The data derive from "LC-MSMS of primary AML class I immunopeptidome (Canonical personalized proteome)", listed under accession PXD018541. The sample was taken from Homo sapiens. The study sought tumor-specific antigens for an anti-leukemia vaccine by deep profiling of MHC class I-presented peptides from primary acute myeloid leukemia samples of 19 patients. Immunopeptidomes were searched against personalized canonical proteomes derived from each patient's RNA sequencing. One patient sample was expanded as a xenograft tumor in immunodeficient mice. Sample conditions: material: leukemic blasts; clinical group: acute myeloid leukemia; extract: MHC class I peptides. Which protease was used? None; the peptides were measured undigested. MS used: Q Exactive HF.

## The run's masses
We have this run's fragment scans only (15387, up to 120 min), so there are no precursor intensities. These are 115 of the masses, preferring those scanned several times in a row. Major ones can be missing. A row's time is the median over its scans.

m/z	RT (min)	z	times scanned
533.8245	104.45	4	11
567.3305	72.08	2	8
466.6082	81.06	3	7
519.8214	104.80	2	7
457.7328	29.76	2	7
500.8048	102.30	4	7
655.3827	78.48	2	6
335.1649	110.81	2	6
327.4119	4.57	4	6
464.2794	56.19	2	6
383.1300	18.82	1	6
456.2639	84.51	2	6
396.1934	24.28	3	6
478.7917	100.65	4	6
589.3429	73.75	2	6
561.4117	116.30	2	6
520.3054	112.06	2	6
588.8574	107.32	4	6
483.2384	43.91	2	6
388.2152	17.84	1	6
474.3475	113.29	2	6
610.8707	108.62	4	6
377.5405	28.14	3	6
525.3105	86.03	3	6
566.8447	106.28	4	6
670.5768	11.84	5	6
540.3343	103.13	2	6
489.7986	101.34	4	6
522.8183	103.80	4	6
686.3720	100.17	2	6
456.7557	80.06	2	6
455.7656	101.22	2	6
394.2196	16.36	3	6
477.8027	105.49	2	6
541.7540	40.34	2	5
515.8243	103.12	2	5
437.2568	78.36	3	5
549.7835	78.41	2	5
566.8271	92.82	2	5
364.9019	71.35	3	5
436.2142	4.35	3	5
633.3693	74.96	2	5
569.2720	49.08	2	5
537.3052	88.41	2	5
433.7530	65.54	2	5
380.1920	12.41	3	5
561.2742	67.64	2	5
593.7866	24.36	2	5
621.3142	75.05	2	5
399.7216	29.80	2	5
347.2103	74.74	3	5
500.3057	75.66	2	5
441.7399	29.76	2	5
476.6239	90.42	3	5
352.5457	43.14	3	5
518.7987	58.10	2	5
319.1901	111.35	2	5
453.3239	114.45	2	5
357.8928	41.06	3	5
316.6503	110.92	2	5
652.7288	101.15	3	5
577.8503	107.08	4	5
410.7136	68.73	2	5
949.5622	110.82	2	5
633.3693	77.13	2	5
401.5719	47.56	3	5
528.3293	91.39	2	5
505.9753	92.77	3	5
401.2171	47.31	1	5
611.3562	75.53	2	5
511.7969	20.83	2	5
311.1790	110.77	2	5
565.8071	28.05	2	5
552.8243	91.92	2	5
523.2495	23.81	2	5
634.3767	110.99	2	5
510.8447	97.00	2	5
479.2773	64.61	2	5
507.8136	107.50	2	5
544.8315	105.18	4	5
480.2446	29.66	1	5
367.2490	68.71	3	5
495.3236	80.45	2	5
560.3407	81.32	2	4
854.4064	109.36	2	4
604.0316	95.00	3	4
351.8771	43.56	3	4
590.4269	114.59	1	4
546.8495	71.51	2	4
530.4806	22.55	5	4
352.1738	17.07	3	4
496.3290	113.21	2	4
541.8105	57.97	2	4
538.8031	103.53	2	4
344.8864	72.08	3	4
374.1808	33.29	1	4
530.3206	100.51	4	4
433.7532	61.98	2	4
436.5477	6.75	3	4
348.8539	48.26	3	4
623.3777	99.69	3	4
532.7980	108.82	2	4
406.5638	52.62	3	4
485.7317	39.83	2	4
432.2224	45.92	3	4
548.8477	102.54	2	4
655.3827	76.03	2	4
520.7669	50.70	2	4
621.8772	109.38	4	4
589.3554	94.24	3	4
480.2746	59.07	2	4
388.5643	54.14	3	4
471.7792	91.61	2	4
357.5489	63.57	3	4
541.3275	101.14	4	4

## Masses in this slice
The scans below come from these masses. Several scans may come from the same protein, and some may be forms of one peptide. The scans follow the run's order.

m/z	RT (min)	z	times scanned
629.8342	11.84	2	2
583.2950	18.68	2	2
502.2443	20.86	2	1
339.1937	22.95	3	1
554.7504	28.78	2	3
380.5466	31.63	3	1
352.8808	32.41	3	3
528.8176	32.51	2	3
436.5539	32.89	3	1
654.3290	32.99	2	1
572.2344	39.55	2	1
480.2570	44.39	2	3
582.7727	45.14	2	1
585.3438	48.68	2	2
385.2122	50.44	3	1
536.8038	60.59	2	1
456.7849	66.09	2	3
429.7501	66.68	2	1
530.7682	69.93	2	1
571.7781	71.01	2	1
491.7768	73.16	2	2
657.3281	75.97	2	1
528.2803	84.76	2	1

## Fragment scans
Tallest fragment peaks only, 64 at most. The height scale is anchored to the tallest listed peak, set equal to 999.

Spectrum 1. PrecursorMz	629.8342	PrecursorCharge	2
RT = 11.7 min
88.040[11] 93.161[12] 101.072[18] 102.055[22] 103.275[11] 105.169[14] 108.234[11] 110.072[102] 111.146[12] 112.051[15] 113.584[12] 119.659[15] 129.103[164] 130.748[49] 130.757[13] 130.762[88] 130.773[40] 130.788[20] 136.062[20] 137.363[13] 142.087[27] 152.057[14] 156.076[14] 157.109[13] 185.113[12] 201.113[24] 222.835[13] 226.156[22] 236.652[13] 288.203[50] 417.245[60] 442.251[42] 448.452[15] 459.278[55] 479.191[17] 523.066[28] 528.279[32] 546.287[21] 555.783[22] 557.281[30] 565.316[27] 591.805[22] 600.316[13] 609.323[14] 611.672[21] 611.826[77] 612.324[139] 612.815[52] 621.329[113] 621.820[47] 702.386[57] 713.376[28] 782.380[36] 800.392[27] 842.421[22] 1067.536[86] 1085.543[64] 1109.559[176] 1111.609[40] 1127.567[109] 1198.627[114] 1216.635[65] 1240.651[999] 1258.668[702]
Interpreted peaks: 288.20 [y2 +RL], 417.25 [y3 +E], 546.29 [y4 +E], 702.39 [y5 +R], 565.32 [y8^2+ +RRD], 442.25 [b3 +ERR], 557.28 [b4 +D], 713.38 [b5 +R], 842.42 [b6 +E], 1127.57 [b8 +ER], 528.28 [y4-H2O], 800.39 [y6-NH3], 1111.61 [y8-H2O], 1109.56 [b8-H2O], 102.06 [a1], 88.04 [imm D]
Peptide candidates:
1. ERRDREERL 99%
From: Casein kinase I isoform delta (CSNK1D, P48730)

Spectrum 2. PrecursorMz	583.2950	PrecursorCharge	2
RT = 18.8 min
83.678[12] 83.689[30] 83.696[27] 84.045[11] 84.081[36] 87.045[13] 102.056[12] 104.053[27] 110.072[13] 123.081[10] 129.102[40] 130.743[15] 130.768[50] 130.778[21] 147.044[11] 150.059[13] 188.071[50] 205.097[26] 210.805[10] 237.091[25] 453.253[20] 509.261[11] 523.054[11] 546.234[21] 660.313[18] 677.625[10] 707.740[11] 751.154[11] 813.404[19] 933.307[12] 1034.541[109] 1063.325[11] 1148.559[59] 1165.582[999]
Interpreted peaks: 150.06 [y1 +M], 237.09 [y2 +S], 453.25 [y7^2+], 1034.54 [y8 +E], 546.23 [b4], 509.26 [y8-NH3^2+], 813.40 [b6-NH3], 1165.58 [precursor], 84.05 [imm E-H2O], 84.08 [imm K-NH3], 102.06 [imm E], 104.05 [imm M]
Peptide candidates:
1. MERERKVSM 90%
From: Casein kinase I isoform delta (CSNK1D, P48730)

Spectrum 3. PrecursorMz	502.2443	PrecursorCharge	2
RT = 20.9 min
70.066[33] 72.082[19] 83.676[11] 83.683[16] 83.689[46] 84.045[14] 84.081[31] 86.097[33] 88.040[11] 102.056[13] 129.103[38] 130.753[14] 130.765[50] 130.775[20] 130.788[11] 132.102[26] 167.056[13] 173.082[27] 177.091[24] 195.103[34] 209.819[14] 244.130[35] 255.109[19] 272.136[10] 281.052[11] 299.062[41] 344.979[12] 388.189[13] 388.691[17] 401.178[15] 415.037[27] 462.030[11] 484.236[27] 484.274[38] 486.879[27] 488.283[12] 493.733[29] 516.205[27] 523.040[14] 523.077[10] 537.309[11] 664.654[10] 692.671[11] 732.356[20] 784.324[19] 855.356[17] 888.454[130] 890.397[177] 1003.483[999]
Interpreted peaks: 132.10 [y1 +L], 488.28 [y4 +REA], 732.36 [y6 +ED], 888.45 [y7 +R], 272.14 [b2 +DR], 401.18 [b3 +E], 516.21 [b4 +D], 255.11 [b2-NH3], 784.32 [b6-NH3], 855.36 [b7-NH3], 88.04 [a1], 493.73 [precursor-NH3^2+], 1003.48 [precursor], 84.05 [imm E-H2O], 86.10 [imm L/I], 102.06 [imm E]
Peptide candidates:
1. DREDREAL 99%
From: Microfibrillar-associated protein 1 (MFAP1, P55081)

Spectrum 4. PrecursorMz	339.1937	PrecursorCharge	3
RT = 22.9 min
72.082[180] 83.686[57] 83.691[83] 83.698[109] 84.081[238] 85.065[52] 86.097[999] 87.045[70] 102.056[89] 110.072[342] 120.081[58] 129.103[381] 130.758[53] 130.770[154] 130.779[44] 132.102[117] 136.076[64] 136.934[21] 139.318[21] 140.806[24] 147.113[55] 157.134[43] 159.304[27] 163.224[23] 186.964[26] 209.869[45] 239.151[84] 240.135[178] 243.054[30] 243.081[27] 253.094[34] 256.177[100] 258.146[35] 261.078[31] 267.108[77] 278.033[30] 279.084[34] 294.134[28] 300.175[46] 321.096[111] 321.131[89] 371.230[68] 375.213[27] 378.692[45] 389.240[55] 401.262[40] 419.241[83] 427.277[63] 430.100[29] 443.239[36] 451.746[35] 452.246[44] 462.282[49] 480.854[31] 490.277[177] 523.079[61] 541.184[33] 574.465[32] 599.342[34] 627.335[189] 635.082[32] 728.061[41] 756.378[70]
Interpreted peaks: 132.10 [y1 +L], 389.24 [y3 +EK], 256.18 [b2 +VR], 419.24 [b3 +Y], 490.28 [b4 +A], 627.34 [b5 +H], 756.38 [b6 +E], 378.69 [b6^2+], 371.23 [y3-H2O], 239.15 [b2-NH3], 462.28 [a4], 599.34 [a5], 240.14 [internal EK-H2O], 258.15 [internal EK], 267.11 [internal HE], 72.08 [imm V], 84.08 [imm K-NH3], 86.10 [imm L/I], 102.06 [imm E], 110.07 [imm H], 136.08 [imm Y]
Peptide candidates:
1. VRYAHEKL 99%
From: Alanine--tRNA ligase, cytoplasmic (AARS1, P49588)

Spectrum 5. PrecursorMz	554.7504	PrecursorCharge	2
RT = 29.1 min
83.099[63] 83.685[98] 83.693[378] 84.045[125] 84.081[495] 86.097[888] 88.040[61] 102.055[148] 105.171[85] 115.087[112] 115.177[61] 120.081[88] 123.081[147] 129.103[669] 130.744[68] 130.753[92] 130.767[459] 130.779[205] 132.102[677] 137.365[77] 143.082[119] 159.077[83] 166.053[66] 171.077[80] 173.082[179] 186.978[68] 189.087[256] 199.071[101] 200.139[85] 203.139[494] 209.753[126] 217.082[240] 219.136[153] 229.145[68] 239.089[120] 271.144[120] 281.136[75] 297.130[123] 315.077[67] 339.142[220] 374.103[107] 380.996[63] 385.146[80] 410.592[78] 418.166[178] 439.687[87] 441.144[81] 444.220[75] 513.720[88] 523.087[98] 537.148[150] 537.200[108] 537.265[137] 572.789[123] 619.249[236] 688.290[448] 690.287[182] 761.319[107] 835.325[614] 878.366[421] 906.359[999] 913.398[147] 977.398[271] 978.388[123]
Interpreted peaks: 132.10 [y1 +L], 203.14 [y2 +A], 217.08 [b2 +SE], 444.22 [b4 +AR], 688.29 [b6 +ED], 835.33 [b7 +M(+15.99)], 418.17 [b7^2+], 906.36 [b8 +A], 977.40 [b9 +A], 199.07 [b2-H2O], 913.40 [b9-CH4SO], 189.09 [a2], 878.37 [a8], 115.09 [internal AA-CO], 143.08 [internal AA], 84.05 [imm E-H2O], 86.10 [imm L/I], 88.04 [imm D], 102.06 [imm E]
Peptide candidates:
1. SEAREDM(+15.99)AAL 99%
From: Tubulin alpha-1A chain (TUBA1A, Q71U36) (or a close relative)

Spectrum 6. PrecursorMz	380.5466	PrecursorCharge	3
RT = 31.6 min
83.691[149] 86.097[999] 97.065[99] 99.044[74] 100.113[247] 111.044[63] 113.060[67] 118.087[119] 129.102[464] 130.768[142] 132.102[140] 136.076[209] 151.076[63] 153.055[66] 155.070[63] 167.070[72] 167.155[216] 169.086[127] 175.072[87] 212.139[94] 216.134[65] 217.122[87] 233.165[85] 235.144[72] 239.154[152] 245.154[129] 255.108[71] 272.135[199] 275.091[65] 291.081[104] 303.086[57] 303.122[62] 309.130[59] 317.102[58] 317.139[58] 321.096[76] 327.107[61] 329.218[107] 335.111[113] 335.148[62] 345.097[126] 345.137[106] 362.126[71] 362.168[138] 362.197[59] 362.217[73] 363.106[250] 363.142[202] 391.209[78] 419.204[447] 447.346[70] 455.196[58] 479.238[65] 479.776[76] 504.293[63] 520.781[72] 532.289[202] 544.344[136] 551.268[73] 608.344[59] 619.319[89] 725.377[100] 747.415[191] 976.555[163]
Interpreted peaks: 118.09 [y1 +V], 608.34 [y5], 272.14 [b2 +DR], 419.20 [b3 +F], 532.29 [b4 +L], 619.32 [b5 +S], 747.42 [b6 +K], 329.22 [y3-CH4SO], 544.34 [y5-CH4SO], 255.11 [b2-NH3], 391.21 [a3], 504.29 [a4], 86.10 [imm L/I]
Peptide candidates:
1. DRFLSKM(+15.99)KV 99%
From: Cyclin-G1 (CCNG1, P51959)

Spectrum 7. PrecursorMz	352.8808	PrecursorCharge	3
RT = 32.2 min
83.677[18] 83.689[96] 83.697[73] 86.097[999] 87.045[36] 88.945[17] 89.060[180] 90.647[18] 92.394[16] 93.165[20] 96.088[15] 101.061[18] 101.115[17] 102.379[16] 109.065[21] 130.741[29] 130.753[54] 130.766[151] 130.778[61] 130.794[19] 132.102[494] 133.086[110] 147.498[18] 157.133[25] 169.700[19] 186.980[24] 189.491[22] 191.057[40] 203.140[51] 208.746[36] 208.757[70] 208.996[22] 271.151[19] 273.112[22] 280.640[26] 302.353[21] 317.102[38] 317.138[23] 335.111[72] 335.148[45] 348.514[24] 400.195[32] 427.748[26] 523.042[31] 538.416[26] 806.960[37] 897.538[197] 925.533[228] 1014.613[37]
Interpreted peaks: 132.10 [y1 +L], 203.14 [y2 +A], 271.15 [b2 +NR], 400.20 [b3 +E], 427.75 [b7^2+], 925.53 [b8 +A], 897.54 [a8], 86.10 [imm L/I]
Peptide candidates:
1. NREKRGLAL 90%
From: Beta-arrestin-2 (ARRB2, P32121) (or a close relative)

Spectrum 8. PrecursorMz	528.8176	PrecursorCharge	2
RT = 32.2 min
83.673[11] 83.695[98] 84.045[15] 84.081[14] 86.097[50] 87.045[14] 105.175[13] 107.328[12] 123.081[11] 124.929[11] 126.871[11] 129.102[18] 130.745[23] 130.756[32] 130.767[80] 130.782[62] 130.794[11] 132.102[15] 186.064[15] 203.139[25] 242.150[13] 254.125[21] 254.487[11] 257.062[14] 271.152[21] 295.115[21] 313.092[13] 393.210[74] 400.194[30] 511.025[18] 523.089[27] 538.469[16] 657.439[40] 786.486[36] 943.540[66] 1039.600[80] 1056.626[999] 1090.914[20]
Same neutral mass as scan 7, in a different charge state and at about the same time. Shared peaks include scan 7's b2, b3, y1 and y2.
Interpreted peaks: 132.10 [y1 +L], 203.14 [y2 +A], 657.44 [y6], 786.49 [y7 +E], 271.15 [b2 +NR], 400.19 [b3 +E], 254.13 [b2-NH3], 1056.63 [precursor], 84.05 [imm E-H2O], 84.08 [imm K-NH3], 86.10 [imm L/I]
Peptide candidates:
1. NREKRGLAL 85%
From: Beta-arrestin-2 (ARRB2, P32121) (or a close relative)

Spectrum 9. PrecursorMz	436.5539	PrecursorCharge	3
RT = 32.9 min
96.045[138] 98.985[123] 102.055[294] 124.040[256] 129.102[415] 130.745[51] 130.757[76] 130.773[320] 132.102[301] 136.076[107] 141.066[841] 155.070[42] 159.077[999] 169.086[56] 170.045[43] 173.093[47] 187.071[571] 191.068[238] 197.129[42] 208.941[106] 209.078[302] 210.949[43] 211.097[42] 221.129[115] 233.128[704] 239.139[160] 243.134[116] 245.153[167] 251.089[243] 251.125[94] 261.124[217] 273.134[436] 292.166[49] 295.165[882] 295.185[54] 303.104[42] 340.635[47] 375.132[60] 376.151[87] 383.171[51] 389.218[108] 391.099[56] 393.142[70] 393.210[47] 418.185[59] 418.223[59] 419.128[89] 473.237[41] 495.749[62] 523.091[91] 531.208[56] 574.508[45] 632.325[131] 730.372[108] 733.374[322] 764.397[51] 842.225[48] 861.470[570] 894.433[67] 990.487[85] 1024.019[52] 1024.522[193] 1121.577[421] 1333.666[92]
Interpreted peaks: 132.10 [y1 +L], 632.33 [y6], 733.37 [y7 +T], 861.47 [y8 +K], 1024.52 [y9 +Y], 1121.58 [y10 +P], 187.07 [b2 +GE], 243.13 [y2-H2O], 159.08 [a2], 389.22 [internal PYK], 393.21 [internal YKT], 102.06 [imm E], 136.08 [imm Y]
Peptide candidates:
1. GEPYKTAKGDEL 98%
From: AF4/FMR2 family member 1 (AFF1, P51825)

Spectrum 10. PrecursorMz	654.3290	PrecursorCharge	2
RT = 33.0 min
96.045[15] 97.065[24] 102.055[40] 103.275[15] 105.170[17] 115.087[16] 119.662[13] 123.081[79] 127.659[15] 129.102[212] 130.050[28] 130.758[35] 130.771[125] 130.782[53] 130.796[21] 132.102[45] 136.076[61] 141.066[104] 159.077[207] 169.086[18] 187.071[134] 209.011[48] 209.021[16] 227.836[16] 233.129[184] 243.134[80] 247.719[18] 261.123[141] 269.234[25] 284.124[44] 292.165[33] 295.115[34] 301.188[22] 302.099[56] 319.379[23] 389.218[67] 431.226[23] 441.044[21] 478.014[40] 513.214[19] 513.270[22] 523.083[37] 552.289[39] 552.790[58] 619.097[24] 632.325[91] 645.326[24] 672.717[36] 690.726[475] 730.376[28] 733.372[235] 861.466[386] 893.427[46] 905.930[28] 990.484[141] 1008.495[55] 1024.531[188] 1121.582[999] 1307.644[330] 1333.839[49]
The same neutral mass as scan 9, at another charge and at about the same time. Recurring here: scan 9's b2, y1, y6, y7, y8, y9 and y10.
Interpreted peaks: 132.10 [y1 +L], 632.33 [y6], 733.37 [y7 +T], 861.47 [y8 +K], 1024.53 [y9 +Y], 1121.58 [y10 +P], 187.07 [b2 +GE], 284.12 [b3 +P], 243.13 [y2-H2O], 552.29 [y10-H2O^2+], 159.08 [a2], 645.33 [precursor-H2O^2+], 1307.64 [precursor], 233.13 [internal PY-CO], 261.12 [internal PY], 292.17 [internal YK], 301.19 [internal KTA], 302.10 [internal GDE], 389.22 [internal PYK], 102.06 [imm E], 136.08 [imm Y]
Peptide candidates:
1. GEPYKTAKGDEL 98%
From: AF4/FMR2 family member 1 (AFF1, P51825)

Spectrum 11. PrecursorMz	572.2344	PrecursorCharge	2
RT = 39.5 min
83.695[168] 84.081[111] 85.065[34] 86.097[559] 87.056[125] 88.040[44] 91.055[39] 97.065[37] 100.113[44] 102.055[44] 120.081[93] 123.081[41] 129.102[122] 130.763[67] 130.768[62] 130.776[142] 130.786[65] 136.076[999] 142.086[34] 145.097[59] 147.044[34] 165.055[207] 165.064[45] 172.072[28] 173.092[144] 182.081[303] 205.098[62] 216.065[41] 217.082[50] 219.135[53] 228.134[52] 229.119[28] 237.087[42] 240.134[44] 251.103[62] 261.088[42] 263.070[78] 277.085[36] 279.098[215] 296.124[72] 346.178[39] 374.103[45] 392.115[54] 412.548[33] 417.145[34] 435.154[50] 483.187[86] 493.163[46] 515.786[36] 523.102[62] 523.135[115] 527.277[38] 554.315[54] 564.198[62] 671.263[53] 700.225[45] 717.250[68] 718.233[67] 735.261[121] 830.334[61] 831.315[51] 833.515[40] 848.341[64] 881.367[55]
Interpreted peaks: 182.08 [y1 +Y], 296.12 [y2 +N], 173.09 [b2 +AT], 435.15 [b4 +DM(+15.99)], 564.20 [b5 +E], 735.26 [b7 +GN], 848.34 [b8 +L], 279.10 [y2-NH3], 417.15 [b4-H2O], 671.26 [b7-CH4SO], 717.25 [b7-H2O], 718.23 [b7-NH3], 830.33 [b8-H2O], 831.32 [b8-NH3], 145.10 [a2], 172.07 [internal GN], 217.08 [internal TD], 228.13 [internal NL], 263.07 [internal DM(+15.99)], 277.09 [internal M(+15.99)E], 374.10 [internal DM(+15.99)E-H2O], 392.12 [internal DM(+15.99)E], 493.16 [internal TDM(+15.99)E], 86.10 [imm L/I], 87.06 [imm N], 88.04 [imm D], 102.06 [imm E], 136.08 [imm Y]
Peptide candidates:
1. ATDM(+15.99)EGNLNY 99%
From: Cadherin-4 (CDH4, P55283)

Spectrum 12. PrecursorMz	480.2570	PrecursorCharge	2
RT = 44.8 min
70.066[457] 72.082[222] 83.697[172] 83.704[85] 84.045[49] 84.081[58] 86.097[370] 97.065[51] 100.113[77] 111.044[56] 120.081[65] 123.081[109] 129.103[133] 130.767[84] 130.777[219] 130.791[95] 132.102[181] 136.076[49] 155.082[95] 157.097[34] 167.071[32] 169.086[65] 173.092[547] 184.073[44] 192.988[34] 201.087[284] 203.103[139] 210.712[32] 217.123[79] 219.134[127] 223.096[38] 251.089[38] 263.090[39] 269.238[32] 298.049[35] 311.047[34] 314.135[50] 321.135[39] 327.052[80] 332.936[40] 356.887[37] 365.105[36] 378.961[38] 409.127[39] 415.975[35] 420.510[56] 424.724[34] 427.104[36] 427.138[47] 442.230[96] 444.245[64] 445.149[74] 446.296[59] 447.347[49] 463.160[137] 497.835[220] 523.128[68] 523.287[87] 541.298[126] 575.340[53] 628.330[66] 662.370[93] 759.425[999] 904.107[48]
Interpreted peaks: 132.10 [y1 +L], 219.13 [y2 +S], 446.30 [y4 +KV], 575.34 [y5 +E], 662.37 [y6 +S], 759.43 [y7 +P], 201.09 [b2 +AE], 173.09 [a2], 314.14 [internal EPS], 442.23 [internal PSEK], 444.25 [internal SEKV], 541.30 [internal PSEKV], 628.33 [internal PSEKVS], 70.07 [imm P], 72.08 [imm V], 84.05 [imm E-H2O], 84.08 [imm K-NH3], 86.10 [imm L/I]
Peptide candidates:
1. AEPSEKVSL 99%
From: CD109 antigen (CD109, Q6YHK3)

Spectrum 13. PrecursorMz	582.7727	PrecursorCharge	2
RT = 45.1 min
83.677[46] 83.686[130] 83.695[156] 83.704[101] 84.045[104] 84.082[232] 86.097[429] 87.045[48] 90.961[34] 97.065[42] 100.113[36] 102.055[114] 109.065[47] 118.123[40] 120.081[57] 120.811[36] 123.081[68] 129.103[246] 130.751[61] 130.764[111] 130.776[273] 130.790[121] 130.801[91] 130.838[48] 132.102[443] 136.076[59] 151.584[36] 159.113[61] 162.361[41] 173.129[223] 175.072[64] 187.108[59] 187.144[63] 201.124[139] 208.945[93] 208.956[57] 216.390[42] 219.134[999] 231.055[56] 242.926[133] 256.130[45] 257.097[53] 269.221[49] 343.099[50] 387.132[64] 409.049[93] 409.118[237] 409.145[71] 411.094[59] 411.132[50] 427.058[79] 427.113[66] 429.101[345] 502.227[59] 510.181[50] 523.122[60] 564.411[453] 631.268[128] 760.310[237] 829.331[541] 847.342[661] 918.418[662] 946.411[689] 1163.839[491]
Interpreted peaks: 132.10 [y1 +L], 219.13 [y2 +S], 502.23 [b4], 631.27 [b5 +E], 760.31 [b6 +E], 847.34 [b7 +S], 946.41 [b8 +V], 201.12 [y2-H2O], 829.33 [b7-H2O], 918.42 [a8], 159.11 [internal SV-CO], 187.11 [internal SV], 84.05 [imm E-H2O], 86.10 [imm L/I], 102.06 [imm E]
Peptide candidates:
1. RESEEESVSL 99%
From: Histone demethylase UTY (UTY, O14607)

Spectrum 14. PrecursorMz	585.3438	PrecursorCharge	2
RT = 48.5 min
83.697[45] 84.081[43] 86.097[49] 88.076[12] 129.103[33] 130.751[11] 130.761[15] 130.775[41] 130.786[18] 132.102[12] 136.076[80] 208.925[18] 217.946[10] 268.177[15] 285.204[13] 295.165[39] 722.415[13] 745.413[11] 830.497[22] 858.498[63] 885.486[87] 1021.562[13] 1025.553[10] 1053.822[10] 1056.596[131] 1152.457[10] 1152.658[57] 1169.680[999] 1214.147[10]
Interpreted peaks: 132.10 [y1 +L], 295.17 [y2 +Y], 722.42 [y6], 885.49 [y7 +Y], 285.20 [b2 +KR], 268.18 [b2-NH3], 745.41 [b6-NH3], 858.50 [b7-NH3], 1021.56 [b8-NH3], 1169.68 [precursor], 84.08 [imm K-NH3], 86.10 [imm L/I], 136.08 [imm Y]
Peptide candidates:
1. KRYSRALYL 95%
From: Anaphase-promoting complex subunit 7 (ANAPC7, Q9UJX3)

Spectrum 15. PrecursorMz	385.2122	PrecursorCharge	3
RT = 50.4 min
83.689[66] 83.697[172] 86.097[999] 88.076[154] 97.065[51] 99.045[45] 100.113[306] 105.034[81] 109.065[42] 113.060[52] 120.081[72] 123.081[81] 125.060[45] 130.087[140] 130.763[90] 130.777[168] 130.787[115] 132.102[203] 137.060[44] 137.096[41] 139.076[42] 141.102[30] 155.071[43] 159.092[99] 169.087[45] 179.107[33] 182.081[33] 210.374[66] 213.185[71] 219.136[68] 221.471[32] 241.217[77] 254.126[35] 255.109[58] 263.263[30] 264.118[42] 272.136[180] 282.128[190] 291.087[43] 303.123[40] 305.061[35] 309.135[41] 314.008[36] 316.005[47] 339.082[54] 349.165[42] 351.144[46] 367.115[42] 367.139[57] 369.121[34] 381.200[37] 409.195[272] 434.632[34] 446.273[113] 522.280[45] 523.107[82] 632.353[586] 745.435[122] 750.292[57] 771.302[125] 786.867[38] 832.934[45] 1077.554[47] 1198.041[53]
Interpreted peaks: 132.10 [y1 +L], 446.27 [y4 +RSA], 632.35 [y5 +W], 745.44 [y6 +I], 272.14 [b2 +DR], 409.20 [b3 +H], 522.28 [b4 +I], 254.13 [b2-H2O], 255.11 [b2-NH3], 381.20 [a3], 86.10 [imm L/I], 159.09 [imm W]
Peptide candidates:
1. DRHIWRSAL 99%
From: Bromodomain adjacent to zinc finger domain protein 1A (BAZ1A, Q9NRL2)

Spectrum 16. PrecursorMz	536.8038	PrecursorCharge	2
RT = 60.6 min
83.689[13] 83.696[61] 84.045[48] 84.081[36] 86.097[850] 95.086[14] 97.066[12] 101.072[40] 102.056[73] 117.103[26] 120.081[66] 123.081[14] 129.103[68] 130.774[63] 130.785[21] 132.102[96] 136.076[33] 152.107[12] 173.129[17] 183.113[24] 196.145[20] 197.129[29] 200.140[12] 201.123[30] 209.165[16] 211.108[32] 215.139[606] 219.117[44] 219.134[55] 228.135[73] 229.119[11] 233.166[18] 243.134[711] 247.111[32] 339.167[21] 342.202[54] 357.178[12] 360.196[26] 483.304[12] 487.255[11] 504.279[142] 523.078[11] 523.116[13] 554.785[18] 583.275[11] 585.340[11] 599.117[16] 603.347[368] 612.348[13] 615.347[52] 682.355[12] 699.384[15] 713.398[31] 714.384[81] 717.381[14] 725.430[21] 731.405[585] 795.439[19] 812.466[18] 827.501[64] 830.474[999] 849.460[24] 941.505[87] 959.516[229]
Interpreted peaks: 132.10 [y1 +L], 219.13 [y2 +S], 504.28 [y4 +RE], 603.35 [y5 +V], 731.41 [y6 +Q], 830.47 [y7 +V], 959.52 [y8 +E], 243.13 [b2 +LE], 342.20 [b3 +V], 725.43 [b6 +QVR], 941.51 [b8 +ES], 201.12 [y2-H2O], 487.26 [y4-NH3], 585.34 [y5-H2O], 713.40 [y6-H2O], 714.38 [y6-NH3], 812.47 [y7-H2O], 215.14 [a2], 200.14 [internal VQ-CO], 211.11 [internal EV-H2O], 228.14 [internal VQ], 229.12 [internal EV], 339.17 [internal EVQ-H2O], 357.18 [internal EVQ], 483.30 [internal VQVR], 84.05 [imm E-H2O], 86.10 [imm L/I], 101.07 [imm Q], 102.06 [imm E]
Peptide candidates:
1. LEVQVRESL 99%
From: Antigen peptide transporter 1 (TAP1, Q03518)

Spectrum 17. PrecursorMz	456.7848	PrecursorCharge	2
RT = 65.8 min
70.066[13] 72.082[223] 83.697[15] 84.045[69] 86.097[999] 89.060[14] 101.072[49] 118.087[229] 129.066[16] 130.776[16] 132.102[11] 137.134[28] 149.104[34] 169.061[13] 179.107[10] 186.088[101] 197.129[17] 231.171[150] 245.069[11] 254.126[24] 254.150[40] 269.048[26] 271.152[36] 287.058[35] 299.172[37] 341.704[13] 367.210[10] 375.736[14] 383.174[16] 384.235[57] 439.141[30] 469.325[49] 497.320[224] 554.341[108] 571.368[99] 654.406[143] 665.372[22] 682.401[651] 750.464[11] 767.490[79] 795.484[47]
Interpreted peaks: 118.09 [y1 +V], 231.17 [y2 +I], 271.15 [b2 +NR], 384.24 [b3 +L], 497.32 [b4 +I], 554.34 [b5 +G], 682.40 [b6 +Q], 341.70 [b6^2+], 795.48 [b7 +I], 254.13 [b2-NH3], 367.21 [b3-NH3], 665.37 [b6-NH3], 469.33 [a4], 654.41 [a6], 767.49 [a7], 186.09 [internal GQ], 299.17 [internal IGQ], 72.08 [imm V], 84.05 [imm Q-NH3], 86.10 [imm L/I], 101.07 [imm Q]
Peptide candidates:
1. NRLIGQIV 99%
From: Tubulin alpha-1A chain (TUBA1A, Q71U36) (or a close relative)

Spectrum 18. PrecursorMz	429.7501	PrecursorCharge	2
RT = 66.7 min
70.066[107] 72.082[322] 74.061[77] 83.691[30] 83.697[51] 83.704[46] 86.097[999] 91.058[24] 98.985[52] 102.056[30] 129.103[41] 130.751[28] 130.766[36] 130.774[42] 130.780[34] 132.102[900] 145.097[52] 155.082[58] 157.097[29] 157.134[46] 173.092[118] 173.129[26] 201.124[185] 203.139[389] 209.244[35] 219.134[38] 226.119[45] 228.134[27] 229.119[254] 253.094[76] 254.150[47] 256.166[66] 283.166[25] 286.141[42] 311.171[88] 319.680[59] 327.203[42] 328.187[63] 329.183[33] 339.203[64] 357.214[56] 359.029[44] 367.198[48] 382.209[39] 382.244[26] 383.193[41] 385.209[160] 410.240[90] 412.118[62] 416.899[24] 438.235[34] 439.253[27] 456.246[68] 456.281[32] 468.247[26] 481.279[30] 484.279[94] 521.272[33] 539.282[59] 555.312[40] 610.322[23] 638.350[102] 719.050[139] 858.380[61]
Interpreted peaks: 132.10 [y1 +L], 203.14 [y2 +A], 229.12 [b2 +VE], 328.19 [b3 +V], 385.21 [b4 +G], 484.28 [b5 +V], 555.31 [b6 +A], 357.21 [y4-H2O], 456.28 [y5-H2O], 367.20 [b4-H2O], 638.35 [b7-H2O], 201.12 [a2], 129.10 [internal VG-CO], 145.10 [internal AT-CO], 155.08 [internal AT-H2O], 157.10 [internal VG], 173.09 [internal AT], 228.13 [internal GVA], 256.17 [internal VGV], 286.14 [internal EVG], 327.20 [internal VGVA], 329.18 [internal GVAT], 72.08 [imm V], 74.06 [imm T], 86.10 [imm L/I], 102.06 [imm E]
Peptide candidates:
1. VEVGVATAL 99%
From: Phospholipase A and acyltransferase 4 (PLAAT4, Q9UL19)

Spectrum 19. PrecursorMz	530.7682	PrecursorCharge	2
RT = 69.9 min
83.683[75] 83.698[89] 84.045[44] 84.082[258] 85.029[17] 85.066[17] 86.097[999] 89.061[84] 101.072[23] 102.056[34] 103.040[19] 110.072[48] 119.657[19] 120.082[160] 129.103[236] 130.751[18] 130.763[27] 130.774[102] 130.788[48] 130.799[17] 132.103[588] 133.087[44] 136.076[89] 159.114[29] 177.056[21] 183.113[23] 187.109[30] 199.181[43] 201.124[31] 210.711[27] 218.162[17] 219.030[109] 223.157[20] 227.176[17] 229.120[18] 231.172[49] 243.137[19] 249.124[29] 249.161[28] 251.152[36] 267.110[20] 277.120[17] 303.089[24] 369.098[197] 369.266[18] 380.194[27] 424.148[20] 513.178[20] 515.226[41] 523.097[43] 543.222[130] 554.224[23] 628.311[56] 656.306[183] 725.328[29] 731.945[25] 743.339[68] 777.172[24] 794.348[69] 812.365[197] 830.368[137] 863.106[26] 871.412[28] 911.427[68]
Interpreted peaks: 132.10 [y1 +L], 231.17 [y2 +V], 277.12 [b2 +FE], 543.22 [b4 +EH], 656.31 [b5 +I], 743.34 [b6 +S], 830.37 [b7 +S], 725.33 [b6-H2O], 812.37 [b7-H2O], 911.43 [b8-H2O], 249.12 [a2], 515.23 [a4], 628.31 [a5], 159.11 [internal SV-CO], 183.11 [internal IS-H2O], 187.11 [internal SV], 201.12 [internal IS], 223.16 [internal HI-CO], 251.15 [internal HI], 267.11 [internal EH], 380.19 [internal EHI], 84.05 [imm E-H2O], 86.10 [imm L/I], 102.06 [imm E], 110.07 [imm H], 120.08 [imm F]
Peptide candidates:
1. FEEHISSVL 98%
From: PH-interacting protein (PHIP, Q8WWQ0)

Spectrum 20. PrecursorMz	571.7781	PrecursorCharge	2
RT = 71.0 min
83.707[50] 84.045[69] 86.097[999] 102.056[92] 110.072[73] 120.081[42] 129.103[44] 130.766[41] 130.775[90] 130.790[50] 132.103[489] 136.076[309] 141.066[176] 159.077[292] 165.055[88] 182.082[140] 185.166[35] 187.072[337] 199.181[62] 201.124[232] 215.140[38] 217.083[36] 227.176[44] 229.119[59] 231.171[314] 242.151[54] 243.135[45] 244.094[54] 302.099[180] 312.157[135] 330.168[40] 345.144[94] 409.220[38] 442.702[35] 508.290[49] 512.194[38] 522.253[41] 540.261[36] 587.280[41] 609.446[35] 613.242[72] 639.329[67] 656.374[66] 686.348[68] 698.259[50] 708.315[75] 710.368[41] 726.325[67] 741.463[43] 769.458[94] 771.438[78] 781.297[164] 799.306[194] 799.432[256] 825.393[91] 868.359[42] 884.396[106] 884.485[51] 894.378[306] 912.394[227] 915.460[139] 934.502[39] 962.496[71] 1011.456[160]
Interpreted peaks: 132.10 [y1 +L], 231.17 [y2 +V], 187.07 [b2 +GE], 302.10 [b3 +D], 698.26 [b7], 799.31 [b8 +T], 912.39 [b9 +I], 1011.46 [b10 +V], 781.30 [b8-H2O], 894.38 [b9-H2O], 159.08 [a2], 884.40 [a9], 215.14 [internal TI], 409.22 [internal GHTI], 84.05 [imm E-H2O], 86.10 [imm L/I], 102.06 [imm E], 110.07 [imm H]
Peptide candidates:
1. GEDAMGHTIVL 99%
From: GTPase IMAP family member 2 (GIMAP2, Q9UG22)

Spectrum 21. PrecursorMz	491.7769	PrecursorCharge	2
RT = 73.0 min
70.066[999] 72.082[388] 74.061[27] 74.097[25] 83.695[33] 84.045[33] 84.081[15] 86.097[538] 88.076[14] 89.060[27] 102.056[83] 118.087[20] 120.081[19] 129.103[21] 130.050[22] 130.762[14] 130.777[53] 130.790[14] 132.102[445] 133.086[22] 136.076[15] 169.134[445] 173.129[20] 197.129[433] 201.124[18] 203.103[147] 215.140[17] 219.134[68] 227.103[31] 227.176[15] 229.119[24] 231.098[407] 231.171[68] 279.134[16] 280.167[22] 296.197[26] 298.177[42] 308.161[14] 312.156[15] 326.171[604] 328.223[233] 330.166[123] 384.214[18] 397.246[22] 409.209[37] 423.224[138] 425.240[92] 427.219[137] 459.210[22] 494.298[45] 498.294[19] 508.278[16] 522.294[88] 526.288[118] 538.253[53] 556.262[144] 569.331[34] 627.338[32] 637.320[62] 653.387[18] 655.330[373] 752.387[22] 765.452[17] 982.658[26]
Interpreted peaks: 132.10 [y1 +L], 231.17 [y2 +V], 328.22 [y3 +P], 653.39 [y6 +PVE], 231.10 [b2 +TE], 330.17 [b3 +V], 427.22 [b4 +P], 526.29 [b5 +V], 655.33 [b6 +E], 752.39 [b7 +P], 312.16 [b3-H2O], 409.21 [b4-H2O], 508.28 [b5-H2O], 637.32 [b6-H2O], 74.06 [a1], 203.10 [a2], 498.29 [a5], 627.34 [a6], 169.13 [internal VP-CO], 197.13 [internal VP], 201.12 [internal EV-CO], 227.10 [internal EP], 229.12 [internal EV], 296.20 [internal VPV], 308.16 [internal EVP-H2O], 326.17 [internal EVP], 423.22 [internal PVEP], 425.24 [internal EVPV], 522.29 [internal PVEPV], 70.07 [imm P], 72.08 [imm V], 84.05 [imm E-H2O], 86.10 [imm L/I], 102.06 [imm E]
Peptide candidates:
1. TEVPVEPVL 99%
From: Pinin (PNN, Q9H307)

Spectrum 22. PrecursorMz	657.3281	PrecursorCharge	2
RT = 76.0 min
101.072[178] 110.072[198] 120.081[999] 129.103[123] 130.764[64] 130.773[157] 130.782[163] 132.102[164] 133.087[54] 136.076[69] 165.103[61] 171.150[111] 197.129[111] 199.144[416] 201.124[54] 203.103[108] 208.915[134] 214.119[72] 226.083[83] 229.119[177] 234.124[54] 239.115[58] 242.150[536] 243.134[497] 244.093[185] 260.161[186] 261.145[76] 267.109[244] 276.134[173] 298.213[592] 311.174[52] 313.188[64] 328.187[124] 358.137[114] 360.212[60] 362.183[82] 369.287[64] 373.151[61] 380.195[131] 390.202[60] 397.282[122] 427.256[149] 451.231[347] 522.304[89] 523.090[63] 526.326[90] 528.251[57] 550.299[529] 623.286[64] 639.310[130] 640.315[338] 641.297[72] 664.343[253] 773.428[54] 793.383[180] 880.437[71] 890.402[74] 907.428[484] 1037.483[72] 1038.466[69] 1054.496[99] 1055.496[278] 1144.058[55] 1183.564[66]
Interpreted peaks: 132.10 [y1 +L], 260.16 [y2 +Q], 267.11 [b2 +HE], 380.20 [b3 +I], 451.23 [b4 +A], 550.30 [b5 +V], 664.34 [b6 +N], 793.38 [b7 +E], 907.43 [b8 +N], 1054.50 [b9 +F], 242.15 [y2-H2O], 243.13 [y2-NH3], 390.20 [y3-NH3], 362.18 [b3-H2O], 890.40 [b8-NH3], 239.12 [a2], 522.30 [a5], 214.12 [internal VN], 226.08 [internal NE-H2O], 244.09 [internal NE], 276.13 [internal FQ], 358.14 [internal NEN], 101.07 [imm Q], 110.07 [imm H], 120.08 [imm F]
Peptide candidates:
1. HEIAVNENFQL 99%
From: T-complex protein 11-like protein 2 (TCP11L2, Q8N4U5)

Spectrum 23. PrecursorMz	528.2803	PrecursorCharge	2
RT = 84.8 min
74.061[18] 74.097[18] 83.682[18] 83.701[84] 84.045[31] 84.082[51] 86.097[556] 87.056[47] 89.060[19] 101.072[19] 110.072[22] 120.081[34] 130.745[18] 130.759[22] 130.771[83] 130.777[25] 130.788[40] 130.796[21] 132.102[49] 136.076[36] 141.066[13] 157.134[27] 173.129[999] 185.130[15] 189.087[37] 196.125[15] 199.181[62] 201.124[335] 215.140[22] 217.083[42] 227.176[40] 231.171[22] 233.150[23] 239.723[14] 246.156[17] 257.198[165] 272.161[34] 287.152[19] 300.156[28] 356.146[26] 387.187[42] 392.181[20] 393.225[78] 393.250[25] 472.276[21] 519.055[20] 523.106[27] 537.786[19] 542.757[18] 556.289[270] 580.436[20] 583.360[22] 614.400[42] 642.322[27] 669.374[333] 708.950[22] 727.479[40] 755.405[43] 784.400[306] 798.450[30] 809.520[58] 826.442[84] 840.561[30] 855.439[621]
Interpreted peaks: 246.16 [y2 +RA], 393.23 [y3 +F], 556.29 [y4 +Y], 669.37 [y5 +L], 784.40 [y6 +D], 855.44 [y7 +A], 201.12 [b2 +SL], 272.16 [b3 +A], 387.19 [b4 +D], 173.13 [a2], 157.13 [internal LA-CO], 185.13 [internal LA], 300.16 [internal LAD], 392.18 [internal DLY], 86.10 [imm L/I], 120.08 [imm F], 136.08 [imm Y]
Peptide candidates:
1. SLADLYFRA 99%
From: Anaphase-promoting complex subunit 7 (ANAPC7, Q9UJX3)

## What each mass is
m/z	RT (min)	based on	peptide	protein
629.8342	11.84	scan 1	ERRDREERL	CSNK1D
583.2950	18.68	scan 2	MERERKVSM	CSNK1D
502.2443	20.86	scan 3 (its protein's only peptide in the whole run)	DREDREAL	MFAP1 (rests on one peptide)
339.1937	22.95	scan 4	VRYAHEKL	AARS1
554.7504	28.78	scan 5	SEAREDM(+15.99)AAL	TUBA1A (or a close relative)
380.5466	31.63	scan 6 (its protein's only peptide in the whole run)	DRFLSKM(+15.99)KV	CCNG1 (rests on one peptide)
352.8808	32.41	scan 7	NREKRGLAL	ARRB2 (or a close relative)
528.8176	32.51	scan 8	NREKRGLAL	ARRB2 (or a close relative)
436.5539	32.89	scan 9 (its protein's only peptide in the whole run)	GEPYKTAKGDEL	AFF1 (rests on one peptide)
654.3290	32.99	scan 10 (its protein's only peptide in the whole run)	GEPYKTAKGDEL	AFF1 (rests on one peptide)
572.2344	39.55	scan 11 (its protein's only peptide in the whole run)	ATDM(+15.99)EGNLNY	CDH4 (rests on one peptide)
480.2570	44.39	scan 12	AEPSEKVSL	CD109
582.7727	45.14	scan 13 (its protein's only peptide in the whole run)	RESEEESVSL	UTY (rests on one peptide)
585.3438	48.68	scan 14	KRYSRALYL	ANAPC7
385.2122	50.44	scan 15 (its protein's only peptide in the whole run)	DRHIWRSAL	BAZ1A (rests on one peptide)
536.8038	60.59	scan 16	LEVQVRESL	TAP1
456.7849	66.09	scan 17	NRLIGQIV	TUBA1A (or a close relative)
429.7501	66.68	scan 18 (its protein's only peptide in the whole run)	VEVGVATAL	PLAAT4 (rests on one peptide)
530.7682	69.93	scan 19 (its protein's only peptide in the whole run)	FEEHISSVL	PHIP (rests on one peptide)
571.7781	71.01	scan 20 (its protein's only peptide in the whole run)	GEDAMGHTIVL	GIMAP2 (rests on one peptide)
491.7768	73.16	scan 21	TEVPVEPVL	PNN
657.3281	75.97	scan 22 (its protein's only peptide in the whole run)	HEIAVNENFQL	TCP11L2 (rests on one peptide)
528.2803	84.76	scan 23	SLADLYFRA	ANAPC7

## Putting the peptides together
- Scans 1 and 2: 2 peptides of Casein kinase I isoform delta (CSNK1D, P48730). These scans cover residues 307-315 and 363-371 of its 415 residues.
- Scans 5 and 17: 2 peptides of Tubulin alpha-1A chain (TUBA1A, Q71U36). These scans cover residues 228-235 and 419-428 of its 451 residues. Each could also come from a close relative.
- Scans 14 and 23: 2 peptides of Anaphase-promoting complex subunit 7 (ANAPC7, Q9UJX3). These scans cover residues 242-250 and 319-327 of its 565 residues.